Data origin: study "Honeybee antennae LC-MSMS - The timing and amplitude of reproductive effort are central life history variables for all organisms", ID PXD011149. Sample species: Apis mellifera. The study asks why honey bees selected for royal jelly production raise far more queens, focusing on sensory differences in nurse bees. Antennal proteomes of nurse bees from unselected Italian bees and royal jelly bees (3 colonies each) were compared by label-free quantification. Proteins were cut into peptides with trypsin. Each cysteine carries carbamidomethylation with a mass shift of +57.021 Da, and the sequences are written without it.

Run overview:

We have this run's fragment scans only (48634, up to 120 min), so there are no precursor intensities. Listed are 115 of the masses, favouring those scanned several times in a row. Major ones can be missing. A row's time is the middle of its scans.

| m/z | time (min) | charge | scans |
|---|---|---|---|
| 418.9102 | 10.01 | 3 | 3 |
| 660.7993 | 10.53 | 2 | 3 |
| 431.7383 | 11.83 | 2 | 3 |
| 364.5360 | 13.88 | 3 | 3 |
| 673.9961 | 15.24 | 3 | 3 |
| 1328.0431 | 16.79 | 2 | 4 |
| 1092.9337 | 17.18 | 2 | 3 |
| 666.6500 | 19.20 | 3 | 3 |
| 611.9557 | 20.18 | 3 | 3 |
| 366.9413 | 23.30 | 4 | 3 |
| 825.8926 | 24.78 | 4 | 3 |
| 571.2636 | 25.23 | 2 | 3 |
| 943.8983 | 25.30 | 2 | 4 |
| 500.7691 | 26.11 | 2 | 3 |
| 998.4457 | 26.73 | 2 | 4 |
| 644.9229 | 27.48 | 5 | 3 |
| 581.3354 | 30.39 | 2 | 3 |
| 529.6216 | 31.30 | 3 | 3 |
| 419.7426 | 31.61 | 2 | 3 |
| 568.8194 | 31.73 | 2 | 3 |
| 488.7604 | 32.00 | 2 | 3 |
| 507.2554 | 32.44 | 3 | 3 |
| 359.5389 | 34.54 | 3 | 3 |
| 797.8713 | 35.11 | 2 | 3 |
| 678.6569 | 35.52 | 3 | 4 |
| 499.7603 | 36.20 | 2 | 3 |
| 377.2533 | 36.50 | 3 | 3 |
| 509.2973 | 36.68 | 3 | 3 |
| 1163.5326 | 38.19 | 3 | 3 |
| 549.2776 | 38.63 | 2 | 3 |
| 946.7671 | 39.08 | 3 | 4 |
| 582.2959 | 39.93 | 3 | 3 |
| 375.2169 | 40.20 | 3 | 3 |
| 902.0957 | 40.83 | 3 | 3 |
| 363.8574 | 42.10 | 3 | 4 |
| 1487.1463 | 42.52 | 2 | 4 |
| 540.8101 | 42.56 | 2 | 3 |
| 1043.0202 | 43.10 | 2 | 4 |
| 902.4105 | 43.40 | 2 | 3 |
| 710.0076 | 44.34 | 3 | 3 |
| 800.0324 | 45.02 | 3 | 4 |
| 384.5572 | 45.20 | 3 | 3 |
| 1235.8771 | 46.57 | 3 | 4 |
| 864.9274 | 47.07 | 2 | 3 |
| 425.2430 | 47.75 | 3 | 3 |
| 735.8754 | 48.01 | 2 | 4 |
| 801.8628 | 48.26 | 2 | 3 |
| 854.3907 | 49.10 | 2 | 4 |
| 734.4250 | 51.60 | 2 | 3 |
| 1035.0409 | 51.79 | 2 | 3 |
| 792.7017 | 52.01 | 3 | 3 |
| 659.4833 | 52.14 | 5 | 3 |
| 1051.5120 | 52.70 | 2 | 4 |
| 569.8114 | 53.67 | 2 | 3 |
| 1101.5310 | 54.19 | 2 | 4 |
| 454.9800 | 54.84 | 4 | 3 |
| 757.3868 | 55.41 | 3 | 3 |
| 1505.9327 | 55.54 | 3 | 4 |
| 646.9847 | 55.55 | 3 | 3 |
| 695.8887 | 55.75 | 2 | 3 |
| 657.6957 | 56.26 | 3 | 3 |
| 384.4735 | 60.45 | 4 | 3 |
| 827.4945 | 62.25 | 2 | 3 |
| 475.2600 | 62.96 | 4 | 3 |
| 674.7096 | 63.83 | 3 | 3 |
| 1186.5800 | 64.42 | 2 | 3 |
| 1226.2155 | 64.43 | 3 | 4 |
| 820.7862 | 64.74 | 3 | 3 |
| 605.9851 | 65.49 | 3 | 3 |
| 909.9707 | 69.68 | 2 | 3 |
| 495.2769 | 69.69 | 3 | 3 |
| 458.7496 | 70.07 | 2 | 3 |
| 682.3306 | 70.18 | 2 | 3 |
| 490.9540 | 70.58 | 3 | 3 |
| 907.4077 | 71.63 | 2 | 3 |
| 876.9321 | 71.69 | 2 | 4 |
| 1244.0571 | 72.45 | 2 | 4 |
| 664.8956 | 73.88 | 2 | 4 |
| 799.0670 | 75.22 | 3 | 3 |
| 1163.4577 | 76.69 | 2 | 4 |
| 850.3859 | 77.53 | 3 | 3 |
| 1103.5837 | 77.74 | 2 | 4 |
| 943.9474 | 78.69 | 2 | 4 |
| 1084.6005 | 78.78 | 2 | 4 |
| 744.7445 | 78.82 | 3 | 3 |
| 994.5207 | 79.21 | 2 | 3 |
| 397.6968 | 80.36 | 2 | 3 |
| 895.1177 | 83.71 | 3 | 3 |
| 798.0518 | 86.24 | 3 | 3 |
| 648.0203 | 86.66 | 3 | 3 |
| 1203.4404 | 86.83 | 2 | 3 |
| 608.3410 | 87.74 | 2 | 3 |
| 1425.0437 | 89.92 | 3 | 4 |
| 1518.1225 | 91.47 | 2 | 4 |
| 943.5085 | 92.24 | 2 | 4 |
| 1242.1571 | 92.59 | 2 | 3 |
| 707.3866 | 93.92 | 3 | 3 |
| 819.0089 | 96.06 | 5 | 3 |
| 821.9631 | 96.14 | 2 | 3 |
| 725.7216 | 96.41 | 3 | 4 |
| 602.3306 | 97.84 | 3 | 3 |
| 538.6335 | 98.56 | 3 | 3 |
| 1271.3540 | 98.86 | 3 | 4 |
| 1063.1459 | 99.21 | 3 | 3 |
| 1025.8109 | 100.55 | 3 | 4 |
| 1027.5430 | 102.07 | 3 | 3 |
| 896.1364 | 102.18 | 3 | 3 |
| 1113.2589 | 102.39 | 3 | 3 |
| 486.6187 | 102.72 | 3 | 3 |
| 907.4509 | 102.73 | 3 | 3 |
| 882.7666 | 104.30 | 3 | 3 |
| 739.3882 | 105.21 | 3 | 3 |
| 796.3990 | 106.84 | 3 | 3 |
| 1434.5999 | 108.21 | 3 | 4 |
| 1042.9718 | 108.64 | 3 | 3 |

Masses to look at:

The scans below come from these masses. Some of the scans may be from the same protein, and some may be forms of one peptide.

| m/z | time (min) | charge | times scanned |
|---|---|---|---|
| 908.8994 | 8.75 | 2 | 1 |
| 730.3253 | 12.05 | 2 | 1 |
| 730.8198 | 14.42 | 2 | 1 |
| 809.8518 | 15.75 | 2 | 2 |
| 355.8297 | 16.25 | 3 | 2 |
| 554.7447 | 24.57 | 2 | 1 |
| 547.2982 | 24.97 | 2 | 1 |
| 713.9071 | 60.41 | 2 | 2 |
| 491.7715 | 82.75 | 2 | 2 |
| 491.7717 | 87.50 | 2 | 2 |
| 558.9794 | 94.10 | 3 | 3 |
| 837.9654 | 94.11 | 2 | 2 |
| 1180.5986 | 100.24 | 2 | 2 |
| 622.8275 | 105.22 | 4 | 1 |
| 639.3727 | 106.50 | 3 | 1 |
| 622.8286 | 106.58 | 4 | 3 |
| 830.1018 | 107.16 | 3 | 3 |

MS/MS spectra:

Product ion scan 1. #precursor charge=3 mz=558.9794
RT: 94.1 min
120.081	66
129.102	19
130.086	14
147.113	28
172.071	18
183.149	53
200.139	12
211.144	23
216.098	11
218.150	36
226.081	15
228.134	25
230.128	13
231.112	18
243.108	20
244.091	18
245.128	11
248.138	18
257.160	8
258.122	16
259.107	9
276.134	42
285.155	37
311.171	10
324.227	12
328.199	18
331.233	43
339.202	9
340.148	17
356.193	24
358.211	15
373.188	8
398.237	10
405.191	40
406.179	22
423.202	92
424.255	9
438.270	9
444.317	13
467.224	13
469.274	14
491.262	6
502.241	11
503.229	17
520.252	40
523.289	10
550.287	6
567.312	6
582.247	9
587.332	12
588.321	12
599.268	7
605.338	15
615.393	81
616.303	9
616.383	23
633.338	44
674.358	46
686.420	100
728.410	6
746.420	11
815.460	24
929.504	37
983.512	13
Likeliest peptide: QFFPILNEAGNILAK (confidence 99%)
From: Cytochrome P450 6k1 (552418, A0A7M7R984)
Peak assignments:
  147.113 y1
  218.150 y2
  331.233 y3
  444.317 y4
  686.420 y7
  815.460 y8
  929.504 y9
  276.134 b2
  423.202 b3
  520.252 b4
  633.338 b5
  746.420 b6
  129.102 y1-H2O
  130.086 y1-NH3
  200.139 y2-H2O
  258.122 b2-H2O
  259.107 b2-NH3
  405.191 b3-H2O
  406.179 b3-NH3
  502.241 b4-H2O
  503.229 b4-NH3
  728.410 b6-H2O
  248.138 a2
  172.071 internal GN
  183.149 internal PI-CO
  211.144 internal PI
  216.098 internal NE-CO
  226.081 internal NE-H2O
  228.134 internal LN
  243.108 internal AGN
  244.091 internal NE
  245.128 internal FP
  285.155 internal GNI
  324.227 internal PIL
  356.193 internal AGNI
  358.211 internal FPI
  398.237 internal GNIL
  438.270 internal PILN
  567.312 internal PILNE
  120.081 immonium F

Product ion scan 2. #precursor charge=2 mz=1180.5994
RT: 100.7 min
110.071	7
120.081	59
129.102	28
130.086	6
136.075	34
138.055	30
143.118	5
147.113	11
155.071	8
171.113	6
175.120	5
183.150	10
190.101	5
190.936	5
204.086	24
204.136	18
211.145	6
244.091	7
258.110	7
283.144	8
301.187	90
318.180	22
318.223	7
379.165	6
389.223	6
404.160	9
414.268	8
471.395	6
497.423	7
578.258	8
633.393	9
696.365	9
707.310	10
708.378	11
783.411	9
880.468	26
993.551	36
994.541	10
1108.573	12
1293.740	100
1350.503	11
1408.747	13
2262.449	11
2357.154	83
Likeliest peptide: GIFYNEEVDPLSGHLFQLPGK (confidence 90%)
From: Cytochrome P450 6k1 (552418, A0A7M7R984)
Peak assignments:
  147.113 y1
  204.136 y2
  301.187 y3
  414.268 y4
  1293.740 y12
  1408.747 y13
  171.113 b2
  318.180 b3
  129.102 y1-H2O
  130.086 y1-NH3
  696.365 y13-NH3++
  578.258 b5-NH3
  707.310 b6-NH3
  143.118 a2
  183.150 internal PL-CO
  211.145 internal PL
  244.091 internal NE
  110.071 immonium H
  120.081 immonium F
  136.075 immonium Y

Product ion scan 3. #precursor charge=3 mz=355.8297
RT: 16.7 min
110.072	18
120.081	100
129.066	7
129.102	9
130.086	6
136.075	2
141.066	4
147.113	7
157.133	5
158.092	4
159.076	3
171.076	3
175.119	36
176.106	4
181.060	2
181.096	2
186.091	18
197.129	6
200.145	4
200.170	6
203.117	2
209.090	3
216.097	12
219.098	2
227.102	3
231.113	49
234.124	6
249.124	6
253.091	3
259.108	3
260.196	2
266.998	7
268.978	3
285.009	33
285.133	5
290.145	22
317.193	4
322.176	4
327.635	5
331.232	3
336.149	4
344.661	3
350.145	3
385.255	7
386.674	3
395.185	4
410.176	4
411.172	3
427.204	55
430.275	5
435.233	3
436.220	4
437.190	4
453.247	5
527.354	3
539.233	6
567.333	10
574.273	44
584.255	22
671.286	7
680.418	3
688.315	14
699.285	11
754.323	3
Likeliest peptide: EFTNFHDR (confidence 99%)
From: Cytochrome P450 6k1 (552418, A0A7M7R984)
Peak assignments:
  175.119 y1
  290.145 y2
  427.204 y3
  574.273 y4
  688.315 y5
  344.661 y5++
  395.185 y6++
  158.092 y1-NH3
  410.176 y3-NH3
  671.286 y5-NH3
  336.149 y5-NH3++
  386.674 y6-NH3++
  259.108 b2-H2O
  249.124 a2
  216.097 internal TN
  253.091 internal HD
  285.133 internal FH
  110.072 immonium H
  120.081 immonium F

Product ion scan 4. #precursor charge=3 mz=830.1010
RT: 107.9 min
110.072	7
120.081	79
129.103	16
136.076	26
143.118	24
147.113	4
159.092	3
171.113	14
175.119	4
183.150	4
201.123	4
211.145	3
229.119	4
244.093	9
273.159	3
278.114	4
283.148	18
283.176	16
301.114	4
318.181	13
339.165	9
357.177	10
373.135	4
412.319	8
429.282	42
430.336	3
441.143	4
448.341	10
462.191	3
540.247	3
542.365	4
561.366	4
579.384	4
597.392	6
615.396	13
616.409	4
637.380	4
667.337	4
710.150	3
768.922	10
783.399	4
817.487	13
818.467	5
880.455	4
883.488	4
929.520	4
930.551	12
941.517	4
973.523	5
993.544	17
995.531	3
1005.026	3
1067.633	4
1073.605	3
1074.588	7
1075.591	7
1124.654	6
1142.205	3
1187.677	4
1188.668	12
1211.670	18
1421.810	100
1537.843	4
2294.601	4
Compared with scan 2, the neutral mass is about 128.10 Da heavier. Recurring here: scan 2's b2, b3 and y1. Shifted by that mass: scan 2's y3 to 429.282 (y4 here), y4 to 542.365 (y5 here), y12 to 1421.810 (y13 here).
Likeliest peptide: GIFYNEEVDPLSGHLFQLPGKK (confidence 99%)
From: Cytochrome P450 6k1 (552418, A0A7M7R984)
Peak assignments:
  147.113 y1
  429.282 y4
  542.365 y5
  817.487 y7
  1067.633 y9
  1124.654 y10
  1211.670 y11
  1421.810 y13
  768.922 y14++
  818.467 y15++
  171.113 b2
  318.181 b3
  129.103 y1-H2O
  995.531 y18-H2O++
  143.118 a2
  183.150 internal PL-CO
  201.123 internal LS
  211.145 internal PL
  229.119 internal EV
  244.093 internal NE
  278.114 internal YN
  283.176 internal PGK
  373.135 internal NEE
  110.072 immonium H
  120.081 immonium F
  136.076 immonium Y

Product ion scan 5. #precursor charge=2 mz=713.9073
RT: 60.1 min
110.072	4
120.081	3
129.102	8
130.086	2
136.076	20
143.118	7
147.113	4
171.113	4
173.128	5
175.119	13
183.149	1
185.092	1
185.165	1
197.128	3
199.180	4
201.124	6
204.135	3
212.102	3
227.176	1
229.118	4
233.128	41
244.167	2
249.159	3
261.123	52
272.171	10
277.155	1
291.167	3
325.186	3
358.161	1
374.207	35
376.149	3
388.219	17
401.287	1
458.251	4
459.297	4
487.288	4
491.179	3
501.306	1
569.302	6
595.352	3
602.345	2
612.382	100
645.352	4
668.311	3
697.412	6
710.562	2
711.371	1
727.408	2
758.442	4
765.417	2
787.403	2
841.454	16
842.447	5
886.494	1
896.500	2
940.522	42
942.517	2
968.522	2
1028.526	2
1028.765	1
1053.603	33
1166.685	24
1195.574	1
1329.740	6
Likeliest peptide: PYLIVNDPNLIR (confidence 99%)
From: Cytochrome P450 6k1 (552418, A0A7M7R984)
Peak assignments:
  175.119 y1
  401.287 y3
  612.382 y5
  727.408 y6
  841.454 y7
  940.522 y8
  1053.603 y9
  1166.685 y10
  1329.740 y11
  261.123 b2
  374.207 b3
  487.288 b4
  595.352 y5-NH3
  233.128 a2
  459.297 a4
  199.180 internal LI-CO
  212.102 internal PN
  227.176 internal LI
  249.159 internal YL-CO
  277.155 internal YL
  325.186 internal PNL
  136.076 immonium Y

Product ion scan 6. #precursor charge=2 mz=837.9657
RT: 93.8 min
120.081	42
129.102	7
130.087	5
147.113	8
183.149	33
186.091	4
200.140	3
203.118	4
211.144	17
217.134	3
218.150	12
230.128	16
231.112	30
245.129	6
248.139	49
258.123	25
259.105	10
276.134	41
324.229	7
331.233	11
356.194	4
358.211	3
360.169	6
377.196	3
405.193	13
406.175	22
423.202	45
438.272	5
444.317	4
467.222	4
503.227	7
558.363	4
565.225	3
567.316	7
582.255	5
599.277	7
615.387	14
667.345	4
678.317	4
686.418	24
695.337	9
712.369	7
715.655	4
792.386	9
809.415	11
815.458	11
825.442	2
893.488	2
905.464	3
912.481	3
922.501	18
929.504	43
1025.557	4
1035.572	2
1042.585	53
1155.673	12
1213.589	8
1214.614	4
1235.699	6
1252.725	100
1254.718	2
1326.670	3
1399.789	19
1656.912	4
The same neutral mass as scan 1, in a different charge state and at about the same time. Shared peaks include scan 1's b3, y1, y2, y3, y4, y7, y8 and y9.
Likeliest peptide: QFFPILNEAGNILAK (confidence 99%)
From: Cytochrome P450 6k1 (552418, A0A7M7R984)
Peak assignments:
  147.113 y1
  218.150 y2
  331.233 y3
  444.317 y4
  558.363 y5
  615.387 y6
  686.418 y7
  815.458 y8
  929.504 y9
  1042.585 y10
  1155.673 y11
  1252.725 y12
  1399.789 y13
  276.134 b2
  423.202 b3
  129.102 y1-H2O
  130.087 y1-NH3
  200.140 y2-H2O
  912.481 y9-NH3
  1025.557 y10-NH3
  1235.699 y12-NH3
  258.123 b2-H2O
  259.105 b2-NH3
  405.193 b3-H2O
  406.175 b3-NH3
  503.227 b4-NH3
  1213.589 b11-H2O
  1326.670 b12-H2O
  248.139 a2
  183.149 internal PI-CO
  211.144 internal PI
  217.134 internal FP-CO
  245.129 internal FP
  324.229 internal PIL
  356.194 internal AGNI
  358.211 internal FPI
  438.272 internal PILN
  567.316 internal PILNE
  120.081 immonium F

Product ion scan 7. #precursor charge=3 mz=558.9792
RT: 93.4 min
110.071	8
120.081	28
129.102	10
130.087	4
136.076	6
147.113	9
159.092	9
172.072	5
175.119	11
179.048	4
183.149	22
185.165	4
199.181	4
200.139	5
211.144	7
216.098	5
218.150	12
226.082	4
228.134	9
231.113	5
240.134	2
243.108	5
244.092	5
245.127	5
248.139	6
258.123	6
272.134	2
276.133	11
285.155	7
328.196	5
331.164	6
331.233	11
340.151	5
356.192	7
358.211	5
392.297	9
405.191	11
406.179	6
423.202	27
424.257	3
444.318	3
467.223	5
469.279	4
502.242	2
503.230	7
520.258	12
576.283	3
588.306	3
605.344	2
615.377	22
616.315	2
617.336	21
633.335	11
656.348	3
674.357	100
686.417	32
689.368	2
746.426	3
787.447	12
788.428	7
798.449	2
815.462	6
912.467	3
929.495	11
The same precursor as scan 1. Recurring here: that scan's b6, y1, y2, y3, y4, y7, y8 and y9.
Likeliest peptide: QFFPILNEAGNILAK (confidence 99%)
From: Cytochrome P450 6k1 (552418, A0A7M7R984)
Peak assignments:
  147.113 y1
  218.150 y2
  331.233 y3
  444.318 y4
  615.377 y6
  686.417 y7
  815.462 y8
  929.495 y9
  276.133 b2
  423.202 b3
  520.258 b4
  633.335 b5
  746.426 b6
  129.102 y1-H2O
  130.087 y1-NH3
  200.139 y2-H2O
  912.467 y9-NH3
  258.123 b2-H2O
  405.191 b3-H2O
  406.179 b3-NH3
  502.242 b4-H2O
  503.230 b4-NH3
  616.315 b5-NH3
  248.139 a2
  605.344 a5
  172.072 internal GN
  183.149 internal PI-CO
  211.144 internal PI
  216.098 internal NE-CO
  226.082 internal NE-H2O
  228.134 internal LN
  243.108 internal AGN
  244.092 internal NE
  245.127 internal FP
  285.155 internal GNI
  356.192 internal AGNI
  358.211 internal FPI
  120.081 immonium F

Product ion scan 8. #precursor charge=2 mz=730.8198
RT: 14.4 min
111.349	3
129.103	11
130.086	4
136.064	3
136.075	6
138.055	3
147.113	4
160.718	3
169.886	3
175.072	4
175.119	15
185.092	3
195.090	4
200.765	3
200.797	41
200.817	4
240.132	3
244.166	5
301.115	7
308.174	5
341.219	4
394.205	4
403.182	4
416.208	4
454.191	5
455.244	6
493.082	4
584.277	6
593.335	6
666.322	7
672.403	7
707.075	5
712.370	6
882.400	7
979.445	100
Likeliest peptide: SSSGYPSESGYPSR (confidence 90%)
From: Collagen alpha-1(IV) chain isoform X1 (LOC725926, A0A7M7G9D4)
Peak assignments:
  175.119 y1
  666.322 y6
  882.400 y8
  979.445 y9
  175.072 b2
  301.115 b4-H2O
  185.092 internal PS
  136.075 immonium Y

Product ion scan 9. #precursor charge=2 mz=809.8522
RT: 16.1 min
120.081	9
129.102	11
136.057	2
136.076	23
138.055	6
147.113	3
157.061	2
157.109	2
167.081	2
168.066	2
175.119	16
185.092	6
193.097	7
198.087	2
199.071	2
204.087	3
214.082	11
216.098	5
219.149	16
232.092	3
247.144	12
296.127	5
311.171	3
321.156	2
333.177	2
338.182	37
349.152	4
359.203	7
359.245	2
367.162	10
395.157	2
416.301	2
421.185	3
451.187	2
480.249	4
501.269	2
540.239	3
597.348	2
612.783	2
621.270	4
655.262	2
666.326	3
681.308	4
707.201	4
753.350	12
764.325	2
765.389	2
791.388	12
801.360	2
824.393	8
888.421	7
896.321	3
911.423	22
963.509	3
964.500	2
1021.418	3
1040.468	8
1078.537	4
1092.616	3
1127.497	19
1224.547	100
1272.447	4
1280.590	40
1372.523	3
Likeliest peptide: SSGYPSESASSGYPSR (confidence 99%)
From: Collagen alpha-1(IV) chain isoform X1 (LOC725926, A0A7M7G9D4)
Peak assignments:
  175.119 y1
  359.203 y3
  666.326 y6
  753.350 y7
  824.393 y8
  911.423 y9
  1040.468 y10
  1127.497 y11
  1224.547 y12
  612.783 y12++
  232.092 b3
  395.157 b4
  157.109 y1-H2O
  157.061 b2-H2O
  214.082 b3-H2O
  367.162 a4
  167.081 internal PS-H2O
  185.092 internal PS
  136.076 immonium Y
Probably co-isolated: RALAANPGPDDSDYR (2+, m/z 809.38): y2 338.182, y4 540.239, b6 597.348, y9 1021.418, b13 1280.590

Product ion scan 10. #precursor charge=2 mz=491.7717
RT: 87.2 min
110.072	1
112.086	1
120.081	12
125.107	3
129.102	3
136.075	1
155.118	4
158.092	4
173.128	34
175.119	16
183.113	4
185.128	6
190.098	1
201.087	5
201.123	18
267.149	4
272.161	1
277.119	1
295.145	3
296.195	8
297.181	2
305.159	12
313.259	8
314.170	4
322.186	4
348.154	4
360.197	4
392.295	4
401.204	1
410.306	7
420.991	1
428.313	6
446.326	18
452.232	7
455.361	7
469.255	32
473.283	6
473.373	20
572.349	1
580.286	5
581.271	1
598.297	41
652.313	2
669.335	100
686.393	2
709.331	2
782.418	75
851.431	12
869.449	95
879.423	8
Likeliest peptide: LSLAEFFR (confidence 99%)
From: Cytochrome P450 6k1 (552418, A0A7M7R984)
Peak assignments:
  175.119 y1
  322.186 y2
  469.255 y3
  598.297 y4
  669.335 y5
  782.418 y6
  869.449 y7
  201.123 b2
  158.092 y1-NH3
  305.159 y2-NH3
  452.232 y3-NH3
  580.286 y4-H2O
  581.271 y4-NH3
  652.313 y5-NH3
  851.431 y7-H2O
  183.113 b2-H2O
  296.195 b3-H2O
  173.128 a2
  185.128 internal LA
  201.087 internal AE
  267.149 internal FF-CO
  272.161 internal SLA
  277.119 internal EF
  295.145 internal FF
  314.170 internal LAE
  348.154 internal AEF
  401.204 internal SLAE
  112.086 immonium R-NH3
  120.081 immonium F

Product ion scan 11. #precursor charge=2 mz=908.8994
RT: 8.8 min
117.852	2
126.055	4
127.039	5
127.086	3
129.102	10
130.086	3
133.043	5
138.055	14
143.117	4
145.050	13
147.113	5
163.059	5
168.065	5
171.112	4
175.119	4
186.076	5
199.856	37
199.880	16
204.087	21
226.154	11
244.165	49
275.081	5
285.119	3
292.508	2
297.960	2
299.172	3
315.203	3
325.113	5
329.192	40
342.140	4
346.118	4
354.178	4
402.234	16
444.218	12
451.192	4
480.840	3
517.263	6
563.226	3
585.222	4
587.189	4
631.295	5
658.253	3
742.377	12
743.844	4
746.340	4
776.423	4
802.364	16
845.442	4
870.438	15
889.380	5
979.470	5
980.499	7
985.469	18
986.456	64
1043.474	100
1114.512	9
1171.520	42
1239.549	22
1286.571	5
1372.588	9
Likeliest peptide: VAGGCSNGAGPSGNNDSAPK (confidence 99%)
From: Protein HGV2 (LOC408464, A0A7M7IQI1)
Peak assignments:
  147.113 y1
  244.165 y2
  315.203 y3
  402.234 y4
  517.263 y5
  631.295 y6
  802.364 y8
  986.456 y10
  1043.474 y11
  1114.512 y12
  1171.520 y13
  171.112 b2
  129.102 y1-H2O
  130.086 y1-NH3
  226.154 y2-H2O
  143.117 a2
  275.081 internal GGC
  346.118 internal AGGC
  585.222 internal PSGNND
  133.043 immonium C(cam)

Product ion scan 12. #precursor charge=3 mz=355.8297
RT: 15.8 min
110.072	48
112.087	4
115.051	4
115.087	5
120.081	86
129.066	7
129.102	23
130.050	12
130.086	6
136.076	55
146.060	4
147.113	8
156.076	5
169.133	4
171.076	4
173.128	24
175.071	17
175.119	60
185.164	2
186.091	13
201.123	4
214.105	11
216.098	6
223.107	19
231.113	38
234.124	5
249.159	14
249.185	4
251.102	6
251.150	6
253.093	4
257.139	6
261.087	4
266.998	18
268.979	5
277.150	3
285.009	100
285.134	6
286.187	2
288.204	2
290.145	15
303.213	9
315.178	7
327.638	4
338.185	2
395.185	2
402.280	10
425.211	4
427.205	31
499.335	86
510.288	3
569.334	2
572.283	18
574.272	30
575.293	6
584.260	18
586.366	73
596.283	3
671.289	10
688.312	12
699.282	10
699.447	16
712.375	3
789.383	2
The same precursor as scan 3. The peaks in common include that scan's y1, y2, y3, y4, y5 and y6++.
Likeliest peptide: EFTNFHDR (confidence 99%)
From: Cytochrome P450 6k1 (552418, A0A7M7R984)
Peak assignments:
  175.119 y1
  290.145 y2
  427.205 y3
  214.105 y3++
  574.272 y4
  688.312 y5
  395.185 y6++
  671.289 y5-NH3
  110.072 immonium H
  112.087 immonium R-NH3
  120.081 immonium F
Probably co-isolated: DSYLSPVKR (3+, m/z 355.53): y2 303.213, y3 402.280, y4 499.335, y5 586.366, y6 699.447

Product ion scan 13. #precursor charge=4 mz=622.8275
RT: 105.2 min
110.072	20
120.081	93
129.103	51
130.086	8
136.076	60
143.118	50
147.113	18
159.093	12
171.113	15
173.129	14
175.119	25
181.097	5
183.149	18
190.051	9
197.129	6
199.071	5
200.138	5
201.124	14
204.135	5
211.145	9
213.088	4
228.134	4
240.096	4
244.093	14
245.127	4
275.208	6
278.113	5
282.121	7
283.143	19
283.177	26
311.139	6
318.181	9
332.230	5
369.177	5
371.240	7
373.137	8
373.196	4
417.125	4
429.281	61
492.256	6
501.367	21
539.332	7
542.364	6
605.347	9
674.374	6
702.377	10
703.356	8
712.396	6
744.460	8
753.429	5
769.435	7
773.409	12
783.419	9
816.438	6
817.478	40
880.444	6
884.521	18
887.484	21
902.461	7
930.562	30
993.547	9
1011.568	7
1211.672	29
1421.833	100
Same neutral mass as scan 4, at another charge, but 3 min earlier. Recurring here: that scan's b2, b3, y1, y4, y5, y7, y11 and y13.
Likeliest peptide: GIFYNEEVDPLSGHLFQLPGKK (confidence 99%)
From: Cytochrome P450 6k1 (552418, A0A7M7R984)
Peak assignments:
  147.113 y1
  275.208 y2
  332.230 y3
  429.281 y4
  542.364 y5
  817.478 y7
  930.562 y8
  1211.672 y11
  1421.833 y13
  773.409 y20+++
  171.113 b2
  318.181 b3
  129.103 y1-H2O
  130.086 y1-NH3
  143.118 a2
  173.129 internal LS-CO
  183.149 internal PL-CO
  201.124 internal LS
  211.145 internal PL
  213.088 internal DP
  244.093 internal NE
  278.113 internal YN
  282.121 internal SGH
  283.143 internal FY-CO
  283.177 internal PGK
  311.139 internal FY
  373.137 internal NEE
  492.256 internal PLSGH
  110.072 immonium H
  120.081 immonium F
  136.076 immonium Y

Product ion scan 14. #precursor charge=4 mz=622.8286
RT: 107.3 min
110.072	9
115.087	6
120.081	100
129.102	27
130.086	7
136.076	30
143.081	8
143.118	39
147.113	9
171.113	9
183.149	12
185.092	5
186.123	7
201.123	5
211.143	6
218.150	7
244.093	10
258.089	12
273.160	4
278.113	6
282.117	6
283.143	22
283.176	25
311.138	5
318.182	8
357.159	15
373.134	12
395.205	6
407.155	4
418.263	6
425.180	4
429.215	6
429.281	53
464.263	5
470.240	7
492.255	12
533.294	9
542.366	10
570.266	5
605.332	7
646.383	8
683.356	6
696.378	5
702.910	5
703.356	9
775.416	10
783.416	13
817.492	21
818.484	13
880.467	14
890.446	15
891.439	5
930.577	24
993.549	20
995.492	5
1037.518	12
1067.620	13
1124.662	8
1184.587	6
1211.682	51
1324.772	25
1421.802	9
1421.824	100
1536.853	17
Same neutral mass as scan 4, at another charge. The peaks in common include scan 4's b3, y1, y4, y5, y7, y10, y11 and y13.
Likeliest peptide: GIFYNEEVDPLSGHLFQLPGKK (confidence 99%)
From: Cytochrome P450 6k1 (552418, A0A7M7R984)
Peak assignments:
  147.113 y1
  429.281 y4
  542.366 y5
  817.492 y7
  930.577 y8
  1124.662 y10
  1211.682 y11
  1324.772 y12
  1421.824 y13
  1536.853 y14
  171.113 b2
  318.182 b3
  129.102 y1-H2O
  130.086 y1-NH3
  702.910 y13-NH3++
  143.118 a2
  183.149 internal PL-CO
  186.123 internal GK
  201.123 internal LS
  211.143 internal PL
  244.093 internal NE
  278.113 internal YN
  282.117 internal SGH
  283.143 internal FY-CO
  283.176 internal PGK
  311.138 internal FY
  373.134 internal NEE
  395.205 internal LSGH
  407.155 internal YNE
  425.180 internal FYN
  492.255 internal PLSGH
  110.072 immonium H
  120.081 immonium F
  136.076 immonium Y

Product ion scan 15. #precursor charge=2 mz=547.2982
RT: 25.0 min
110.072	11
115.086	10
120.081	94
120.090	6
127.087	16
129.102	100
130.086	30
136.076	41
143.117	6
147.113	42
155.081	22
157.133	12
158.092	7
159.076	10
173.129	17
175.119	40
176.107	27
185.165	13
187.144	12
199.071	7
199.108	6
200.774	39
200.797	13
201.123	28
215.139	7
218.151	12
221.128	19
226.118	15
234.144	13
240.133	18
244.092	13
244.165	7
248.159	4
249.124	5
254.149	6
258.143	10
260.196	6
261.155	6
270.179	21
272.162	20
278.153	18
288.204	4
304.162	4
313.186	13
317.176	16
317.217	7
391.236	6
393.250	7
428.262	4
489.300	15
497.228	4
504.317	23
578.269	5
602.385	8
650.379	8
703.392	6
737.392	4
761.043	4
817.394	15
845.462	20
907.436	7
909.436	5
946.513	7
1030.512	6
Likeliest peptide: FTDQLGTIAK (confidence 99%)
From: Collagen alpha-1(IV) chain isoform X1 (LOC725926, A0A7M7G9D4)
Peak assignments:
  147.113 y1
  218.151 y2
  489.300 y5
  602.385 y6
  845.462 y8
  946.513 y9
  249.124 b2
  129.102 y1-H2O
  130.086 y1-NH3
  201.123 y2-NH3
  221.128 a2
  254.149 internal LGT-H2O
  272.162 internal LGT
  120.081 immonium F

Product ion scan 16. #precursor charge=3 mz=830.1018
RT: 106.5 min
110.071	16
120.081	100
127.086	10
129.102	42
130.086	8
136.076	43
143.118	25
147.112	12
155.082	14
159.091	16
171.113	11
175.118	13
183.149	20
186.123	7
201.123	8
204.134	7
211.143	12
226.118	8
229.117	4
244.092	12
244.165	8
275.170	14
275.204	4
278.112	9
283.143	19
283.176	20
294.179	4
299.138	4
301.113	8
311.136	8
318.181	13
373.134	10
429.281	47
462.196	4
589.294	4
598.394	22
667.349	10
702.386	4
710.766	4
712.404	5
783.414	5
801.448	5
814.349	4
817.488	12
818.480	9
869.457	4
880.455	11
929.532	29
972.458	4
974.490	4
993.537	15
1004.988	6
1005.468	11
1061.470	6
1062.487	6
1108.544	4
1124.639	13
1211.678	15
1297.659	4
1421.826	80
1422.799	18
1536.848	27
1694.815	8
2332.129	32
The same neutral mass as scan 14, in a different charge state. The peaks in common include that scan's b3, y1, y4, y7, y10, y11, y13 and y14.
Likeliest peptide: GIFYNEEVDPLSGHLFQLPGKK (confidence 99%)
From: Cytochrome P450 6k1 (552418, A0A7M7R984)
Peak assignments:
  147.112 y1
  275.204 y2
  429.281 y4
  817.488 y7
  1124.639 y10
  1211.678 y11
  1421.826 y13
  1536.848 y14
  171.113 b2
  318.181 b3
  129.102 y1-H2O
  130.086 y1-NH3
  143.118 a2
  127.086 internal PG-CO
  155.082 internal PG
  183.149 internal PL-CO
  186.123 internal GK
  201.123 internal LS
  211.143 internal PL
  229.117 internal EV
  244.092 internal NE
  278.112 internal YN
  283.143 internal FY-CO
  283.176 internal PGK
  311.136 internal FY
  373.134 internal NEE
  110.071 immonium H
  120.081 immonium F
  136.076 immonium Y

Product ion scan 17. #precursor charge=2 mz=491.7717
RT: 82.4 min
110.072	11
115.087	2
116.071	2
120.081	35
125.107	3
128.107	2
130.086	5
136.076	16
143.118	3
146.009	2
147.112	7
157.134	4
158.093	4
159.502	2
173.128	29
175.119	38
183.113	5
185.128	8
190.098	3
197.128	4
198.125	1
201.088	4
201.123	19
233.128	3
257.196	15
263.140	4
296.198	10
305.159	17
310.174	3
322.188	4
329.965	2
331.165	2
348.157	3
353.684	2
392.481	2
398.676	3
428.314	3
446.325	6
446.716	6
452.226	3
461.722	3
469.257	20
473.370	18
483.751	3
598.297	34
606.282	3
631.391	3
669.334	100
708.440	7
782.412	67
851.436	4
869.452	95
Same precursor as scan 10, but 5 min earlier. Shared peaks include that scan's b2, y1, y2, y3, y4, y5, y6 and y7.
Likeliest peptide: LSLAEFFR (confidence 99%)
From: Cytochrome P450 6k1 (552418, A0A7M7R984)
Peak assignments:
  175.119 y1
  322.188 y2
  469.257 y3
  598.297 y4
  669.334 y5
  782.412 y6
  869.452 y7
  201.123 b2
  158.093 y1-NH3
  305.159 y2-NH3
  452.226 y3-NH3
  851.436 y7-H2O
  183.113 b2-H2O
  296.198 b3-H2O
  173.128 a2
  157.134 internal LA-CO
  185.128 internal LA
  201.088 internal AE
  348.157 internal AEF
  120.081 immonium F

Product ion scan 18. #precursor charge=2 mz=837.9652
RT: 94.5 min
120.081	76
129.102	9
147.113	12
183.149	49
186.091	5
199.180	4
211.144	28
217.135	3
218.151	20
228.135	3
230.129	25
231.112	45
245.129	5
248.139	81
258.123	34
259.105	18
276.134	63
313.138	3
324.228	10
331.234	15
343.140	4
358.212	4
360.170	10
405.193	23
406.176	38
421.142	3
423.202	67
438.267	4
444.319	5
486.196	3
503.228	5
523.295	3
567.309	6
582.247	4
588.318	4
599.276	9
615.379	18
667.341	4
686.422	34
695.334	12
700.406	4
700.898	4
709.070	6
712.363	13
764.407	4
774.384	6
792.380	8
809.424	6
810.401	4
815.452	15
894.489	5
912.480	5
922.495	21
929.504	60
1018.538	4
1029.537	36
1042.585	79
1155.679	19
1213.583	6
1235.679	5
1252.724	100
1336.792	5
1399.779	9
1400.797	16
Same neutral mass as scan 7, at another charge. Recurring here: scan 7's y1, y2, y3, y4, y6, y7, y8 and y9.
Likeliest peptide: QFFPILNEAGNILAK (confidence 99%)
From: Cytochrome P450 6k1 (552418, A0A7M7R984)
Peak assignments:
  147.113 y1
  218.151 y2
  331.234 y3
  444.319 y4
  615.379 y6
  686.422 y7
  815.452 y8
  929.504 y9
  1042.585 y10
  1155.679 y11
  1252.724 y12
  1399.779 y13
  700.406 y13++
  276.134 b2
  423.202 b3
  129.102 y1-H2O
  912.480 y9-NH3
  1235.679 y12-NH3
  258.123 b2-H2O
  259.105 b2-NH3
  405.193 b3-H2O
  406.176 b3-NH3
  503.228 b4-NH3
  1213.583 b11-H2O
  248.139 a2
  183.149 internal PI-CO
  211.144 internal PI
  217.135 internal FP-CO
  228.135 internal LN
  245.129 internal FP
  324.228 internal PIL
  358.212 internal FPI
  438.267 internal PILN
  567.309 internal PILNE
  120.081 immonium F

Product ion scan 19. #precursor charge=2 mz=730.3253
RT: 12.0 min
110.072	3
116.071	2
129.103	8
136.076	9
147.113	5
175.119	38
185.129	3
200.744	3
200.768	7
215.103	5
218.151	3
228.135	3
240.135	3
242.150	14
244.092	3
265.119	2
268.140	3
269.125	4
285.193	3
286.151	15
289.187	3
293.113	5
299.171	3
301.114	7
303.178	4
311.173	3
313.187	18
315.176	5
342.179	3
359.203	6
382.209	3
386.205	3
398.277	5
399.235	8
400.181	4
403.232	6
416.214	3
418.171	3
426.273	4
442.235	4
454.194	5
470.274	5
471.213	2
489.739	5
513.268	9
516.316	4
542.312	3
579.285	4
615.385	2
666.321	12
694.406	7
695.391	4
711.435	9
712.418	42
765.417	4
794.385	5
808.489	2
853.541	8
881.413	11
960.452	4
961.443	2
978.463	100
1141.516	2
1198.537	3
Likeliest peptide: SSSGYPSQSGYPSR (confidence 99%)
From: Collagen alpha-1(IV) chain isoform X1 (LOC725926, A0A7M7G9D4)
Peak assignments:
  175.119 y1
  359.203 y3
  579.285 y5
  666.321 y6
  794.385 y7
  881.413 y8
  978.463 y9
  489.739 y9++
  1141.516 y10
  1198.537 y11
  342.179 y3-NH3
  960.452 y9-H2O
  961.443 y9-NH3
  244.092 b3-H2O
  301.114 b4-H2O
  400.181 internal PSQS
  136.076 immonium Y

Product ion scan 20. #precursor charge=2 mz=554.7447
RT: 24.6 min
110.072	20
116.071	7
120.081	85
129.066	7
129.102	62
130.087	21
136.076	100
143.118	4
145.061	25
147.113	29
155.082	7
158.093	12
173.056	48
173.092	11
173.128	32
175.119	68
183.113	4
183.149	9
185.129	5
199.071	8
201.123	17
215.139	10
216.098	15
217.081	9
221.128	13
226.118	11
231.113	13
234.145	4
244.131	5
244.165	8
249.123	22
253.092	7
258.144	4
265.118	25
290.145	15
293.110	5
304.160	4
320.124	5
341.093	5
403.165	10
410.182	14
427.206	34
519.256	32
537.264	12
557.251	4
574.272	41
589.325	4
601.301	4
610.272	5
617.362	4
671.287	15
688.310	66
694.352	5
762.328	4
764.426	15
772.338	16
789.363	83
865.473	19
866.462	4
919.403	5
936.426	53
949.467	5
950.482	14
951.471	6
Relative to scan 3, the neutral mass is about 43.01 Da heavier. Shared peaks include that scan's y1, y2, y3, y4 and y5.
Likeliest peptide: (carb)-EFTNFHDR (confidence 90%)
From: Cytochrome P450 6k1 (552418, A0A7M7R984)
Peak assignments:
  175.119 y1
  290.145 y2
  427.206 y3
  574.272 y4
  688.310 y5
  789.363 y6
  936.426 y7
  173.056 b1
  320.124 b2
  158.093 y1-NH3
  557.251 y4-NH3
  671.287 y5-NH3
  772.338 y6-NH3
  919.403 y7-NH3
  403.165 b3-H2O
  145.061 a1
  216.098 internal TN
  221.128 internal FT-CO
  231.113 internal FT-H2O
  249.123 internal FT
  253.092 internal HD
  110.072 immonium H
  120.081 immonium F

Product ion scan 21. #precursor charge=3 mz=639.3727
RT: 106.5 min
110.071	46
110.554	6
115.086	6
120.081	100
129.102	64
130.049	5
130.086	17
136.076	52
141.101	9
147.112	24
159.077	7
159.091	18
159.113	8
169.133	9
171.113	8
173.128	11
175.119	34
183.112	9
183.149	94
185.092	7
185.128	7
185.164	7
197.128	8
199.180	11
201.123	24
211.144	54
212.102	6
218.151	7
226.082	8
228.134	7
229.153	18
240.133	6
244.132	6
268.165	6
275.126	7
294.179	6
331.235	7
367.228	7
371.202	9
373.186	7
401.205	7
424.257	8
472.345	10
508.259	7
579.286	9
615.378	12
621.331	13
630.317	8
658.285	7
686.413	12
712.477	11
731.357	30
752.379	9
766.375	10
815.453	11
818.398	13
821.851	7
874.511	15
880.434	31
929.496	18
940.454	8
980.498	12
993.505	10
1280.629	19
Compared with scan 6, the neutral mass is about 241.18 Da heavier. Recurring here: that scan's y1, y2, y3, y6, y7, y8 and y9.
Likeliest peptide: IKQFFPILNEAGNILAK (confidence 99%)
From: Cytochrome P450 6k1 (552418, A0A7M7R984)
Peak assignments:
  147.112 y1
  218.151 y2
  331.235 y3
  615.378 y6
  686.413 y7
  815.453 y8
  929.496 y9
  874.511 b7
  129.102 y1-H2O
  130.086 y1-NH3
  201.123 y2-NH3
  120.081 immonium F

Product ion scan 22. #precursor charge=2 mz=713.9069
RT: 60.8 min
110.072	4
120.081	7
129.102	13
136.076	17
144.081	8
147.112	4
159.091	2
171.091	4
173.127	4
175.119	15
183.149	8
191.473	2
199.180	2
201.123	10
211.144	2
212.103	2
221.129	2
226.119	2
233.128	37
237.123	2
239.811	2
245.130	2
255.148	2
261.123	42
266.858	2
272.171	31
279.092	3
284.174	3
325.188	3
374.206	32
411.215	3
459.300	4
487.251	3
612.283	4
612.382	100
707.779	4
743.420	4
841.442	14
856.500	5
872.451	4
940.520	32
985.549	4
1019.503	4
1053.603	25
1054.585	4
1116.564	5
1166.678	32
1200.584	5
Same precursor as scan 5. Recurring here: that scan's b2, b3, y1, y5, y8, y9 and y10.
Likeliest peptide: PYLIVNDPNLIR (confidence 99%)
From: Cytochrome P450 6k1 (552418, A0A7M7R984)
Peak assignments:
  175.119 y1
  612.382 y5
  940.520 y8
  1053.603 y9
  1166.678 y10
  261.123 b2
  374.206 b3
  233.128 a2
  212.103 internal PN
  325.188 internal PNL
  136.076 immonium Y

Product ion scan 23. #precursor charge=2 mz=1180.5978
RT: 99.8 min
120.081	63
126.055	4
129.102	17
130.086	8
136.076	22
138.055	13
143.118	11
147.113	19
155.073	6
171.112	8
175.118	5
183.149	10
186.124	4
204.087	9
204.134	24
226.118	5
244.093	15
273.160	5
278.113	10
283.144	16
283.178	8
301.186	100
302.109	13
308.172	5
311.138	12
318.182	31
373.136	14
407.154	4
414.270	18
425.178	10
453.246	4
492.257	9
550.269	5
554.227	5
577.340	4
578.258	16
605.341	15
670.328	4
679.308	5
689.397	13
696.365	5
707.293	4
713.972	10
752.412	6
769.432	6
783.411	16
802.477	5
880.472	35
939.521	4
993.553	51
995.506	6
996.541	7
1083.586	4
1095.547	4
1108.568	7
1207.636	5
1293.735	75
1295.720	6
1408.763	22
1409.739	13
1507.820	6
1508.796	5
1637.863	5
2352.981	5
The same precursor as scan 2. Shared peaks include scan 2's b2, b3, y1, y2, y3, y4, y12 and y13.
Likeliest peptide: GIFYNEEVDPLSGHLFQLPGK (confidence 99%)
From: Cytochrome P450 6k1 (552418, A0A7M7R984)
Peak assignments:
  147.113 y1
  204.134 y2
  301.186 y3
  414.270 y4
  689.397 y6
  802.477 y7
  1083.586 y10
  1293.735 y12
  1408.763 y13
  1507.820 y14
  1095.547 y19++
  171.112 b2
  318.182 b3
  129.102 y1-H2O
  130.086 y1-NH3
  186.124 y2-H2O
  283.178 y3-H2O
  696.365 y13-NH3++
  578.258 b5-NH3
  707.293 b6-NH3
  143.118 a2
  244.093 internal NE
  278.113 internal YN
  283.144 internal FY-CO
  308.172 internal GHL
  311.138 internal FY
  373.136 internal NEE
  407.154 internal YNE
  425.178 internal FYN
  492.257 internal PLSGH
  554.227 internal FYNE
  605.341 internal PLSGHL
  120.081 immonium F
  136.076 immonium Y

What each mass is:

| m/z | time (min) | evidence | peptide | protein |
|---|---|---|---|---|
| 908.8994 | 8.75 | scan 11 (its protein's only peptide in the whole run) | VAGGCSNGAGPSGNNDSAPK | Protein HGV2 (A0A7M7IQI1) (rests on one peptide) |
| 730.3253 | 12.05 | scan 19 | SSSGYPSQSGYPSR | Collagen alpha-1(IV) chain isoform X1 (A0A7M7G9D4) |
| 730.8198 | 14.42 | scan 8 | SSSGYPSESGYPSR | Collagen alpha-1(IV) chain isoform X1 (A0A7M7G9D4) |
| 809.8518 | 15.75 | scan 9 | SSGYPSESASSGYPSR | Collagen alpha-1(IV) chain isoform X1 (A0A7M7G9D4) |
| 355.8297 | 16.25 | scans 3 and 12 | EFTNFHDR | Cytochrome P450 6k1 (A0A7M7R984) |
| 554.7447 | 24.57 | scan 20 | (carb)-EFTNFHDR | Cytochrome P450 6k1 (A0A7M7R984) |
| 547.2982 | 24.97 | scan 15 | FTDQLGTIAK | Collagen alpha-1(IV) chain isoform X1 (A0A7M7G9D4) |
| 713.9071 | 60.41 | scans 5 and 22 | PYLIVNDPNLIR | Cytochrome P450 6k1 (A0A7M7R984) |
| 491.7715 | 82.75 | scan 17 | LSLAEFFR | Cytochrome P450 6k1 (A0A7M7R984) |
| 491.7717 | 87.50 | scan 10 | LSLAEFFR | Cytochrome P450 6k1 (A0A7M7R984) |
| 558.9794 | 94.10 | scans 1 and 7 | QFFPILNEAGNILAK | Cytochrome P450 6k1 (A0A7M7R984) |
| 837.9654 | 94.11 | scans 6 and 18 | QFFPILNEAGNILAK | Cytochrome P450 6k1 (A0A7M7R984) |
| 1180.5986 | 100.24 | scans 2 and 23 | GIFYNEEVDPLSGHLFQLPGK | Cytochrome P450 6k1 (A0A7M7R984) |
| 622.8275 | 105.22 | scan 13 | GIFYNEEVDPLSGHLFQLPGKK | Cytochrome P450 6k1 (A0A7M7R984) |
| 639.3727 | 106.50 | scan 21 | IKQFFPILNEAGNILAK | Cytochrome P450 6k1 (A0A7M7R984) |
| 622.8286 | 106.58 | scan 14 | GIFYNEEVDPLSGHLFQLPGKK | Cytochrome P450 6k1 (A0A7M7R984) |
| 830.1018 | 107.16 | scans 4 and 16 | GIFYNEEVDPLSGHLFQLPGKK | Cytochrome P450 6k1 (A0A7M7R984) |

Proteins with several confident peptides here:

- Scans 1, 2, 3, 4, 5, 6, 7, 10, 12, 13, 14, 16, 17, 18, 20, 21, 22 and 23: 7 peptides of Cytochrome P450 6k1 (552418, A0A7M7R984). These scans cover residues 59-66, 86-97, 103-132 and 149-165 of its 512 residues.
- Scans 8, 9, 15 and 19: 4 peptides of Collagen alpha-1(IV) chain isoform X1 (LOC725926, A0A7M7G9D4). These scans cover residues 199-214, 228-255 and 417-426 of its 444 residues.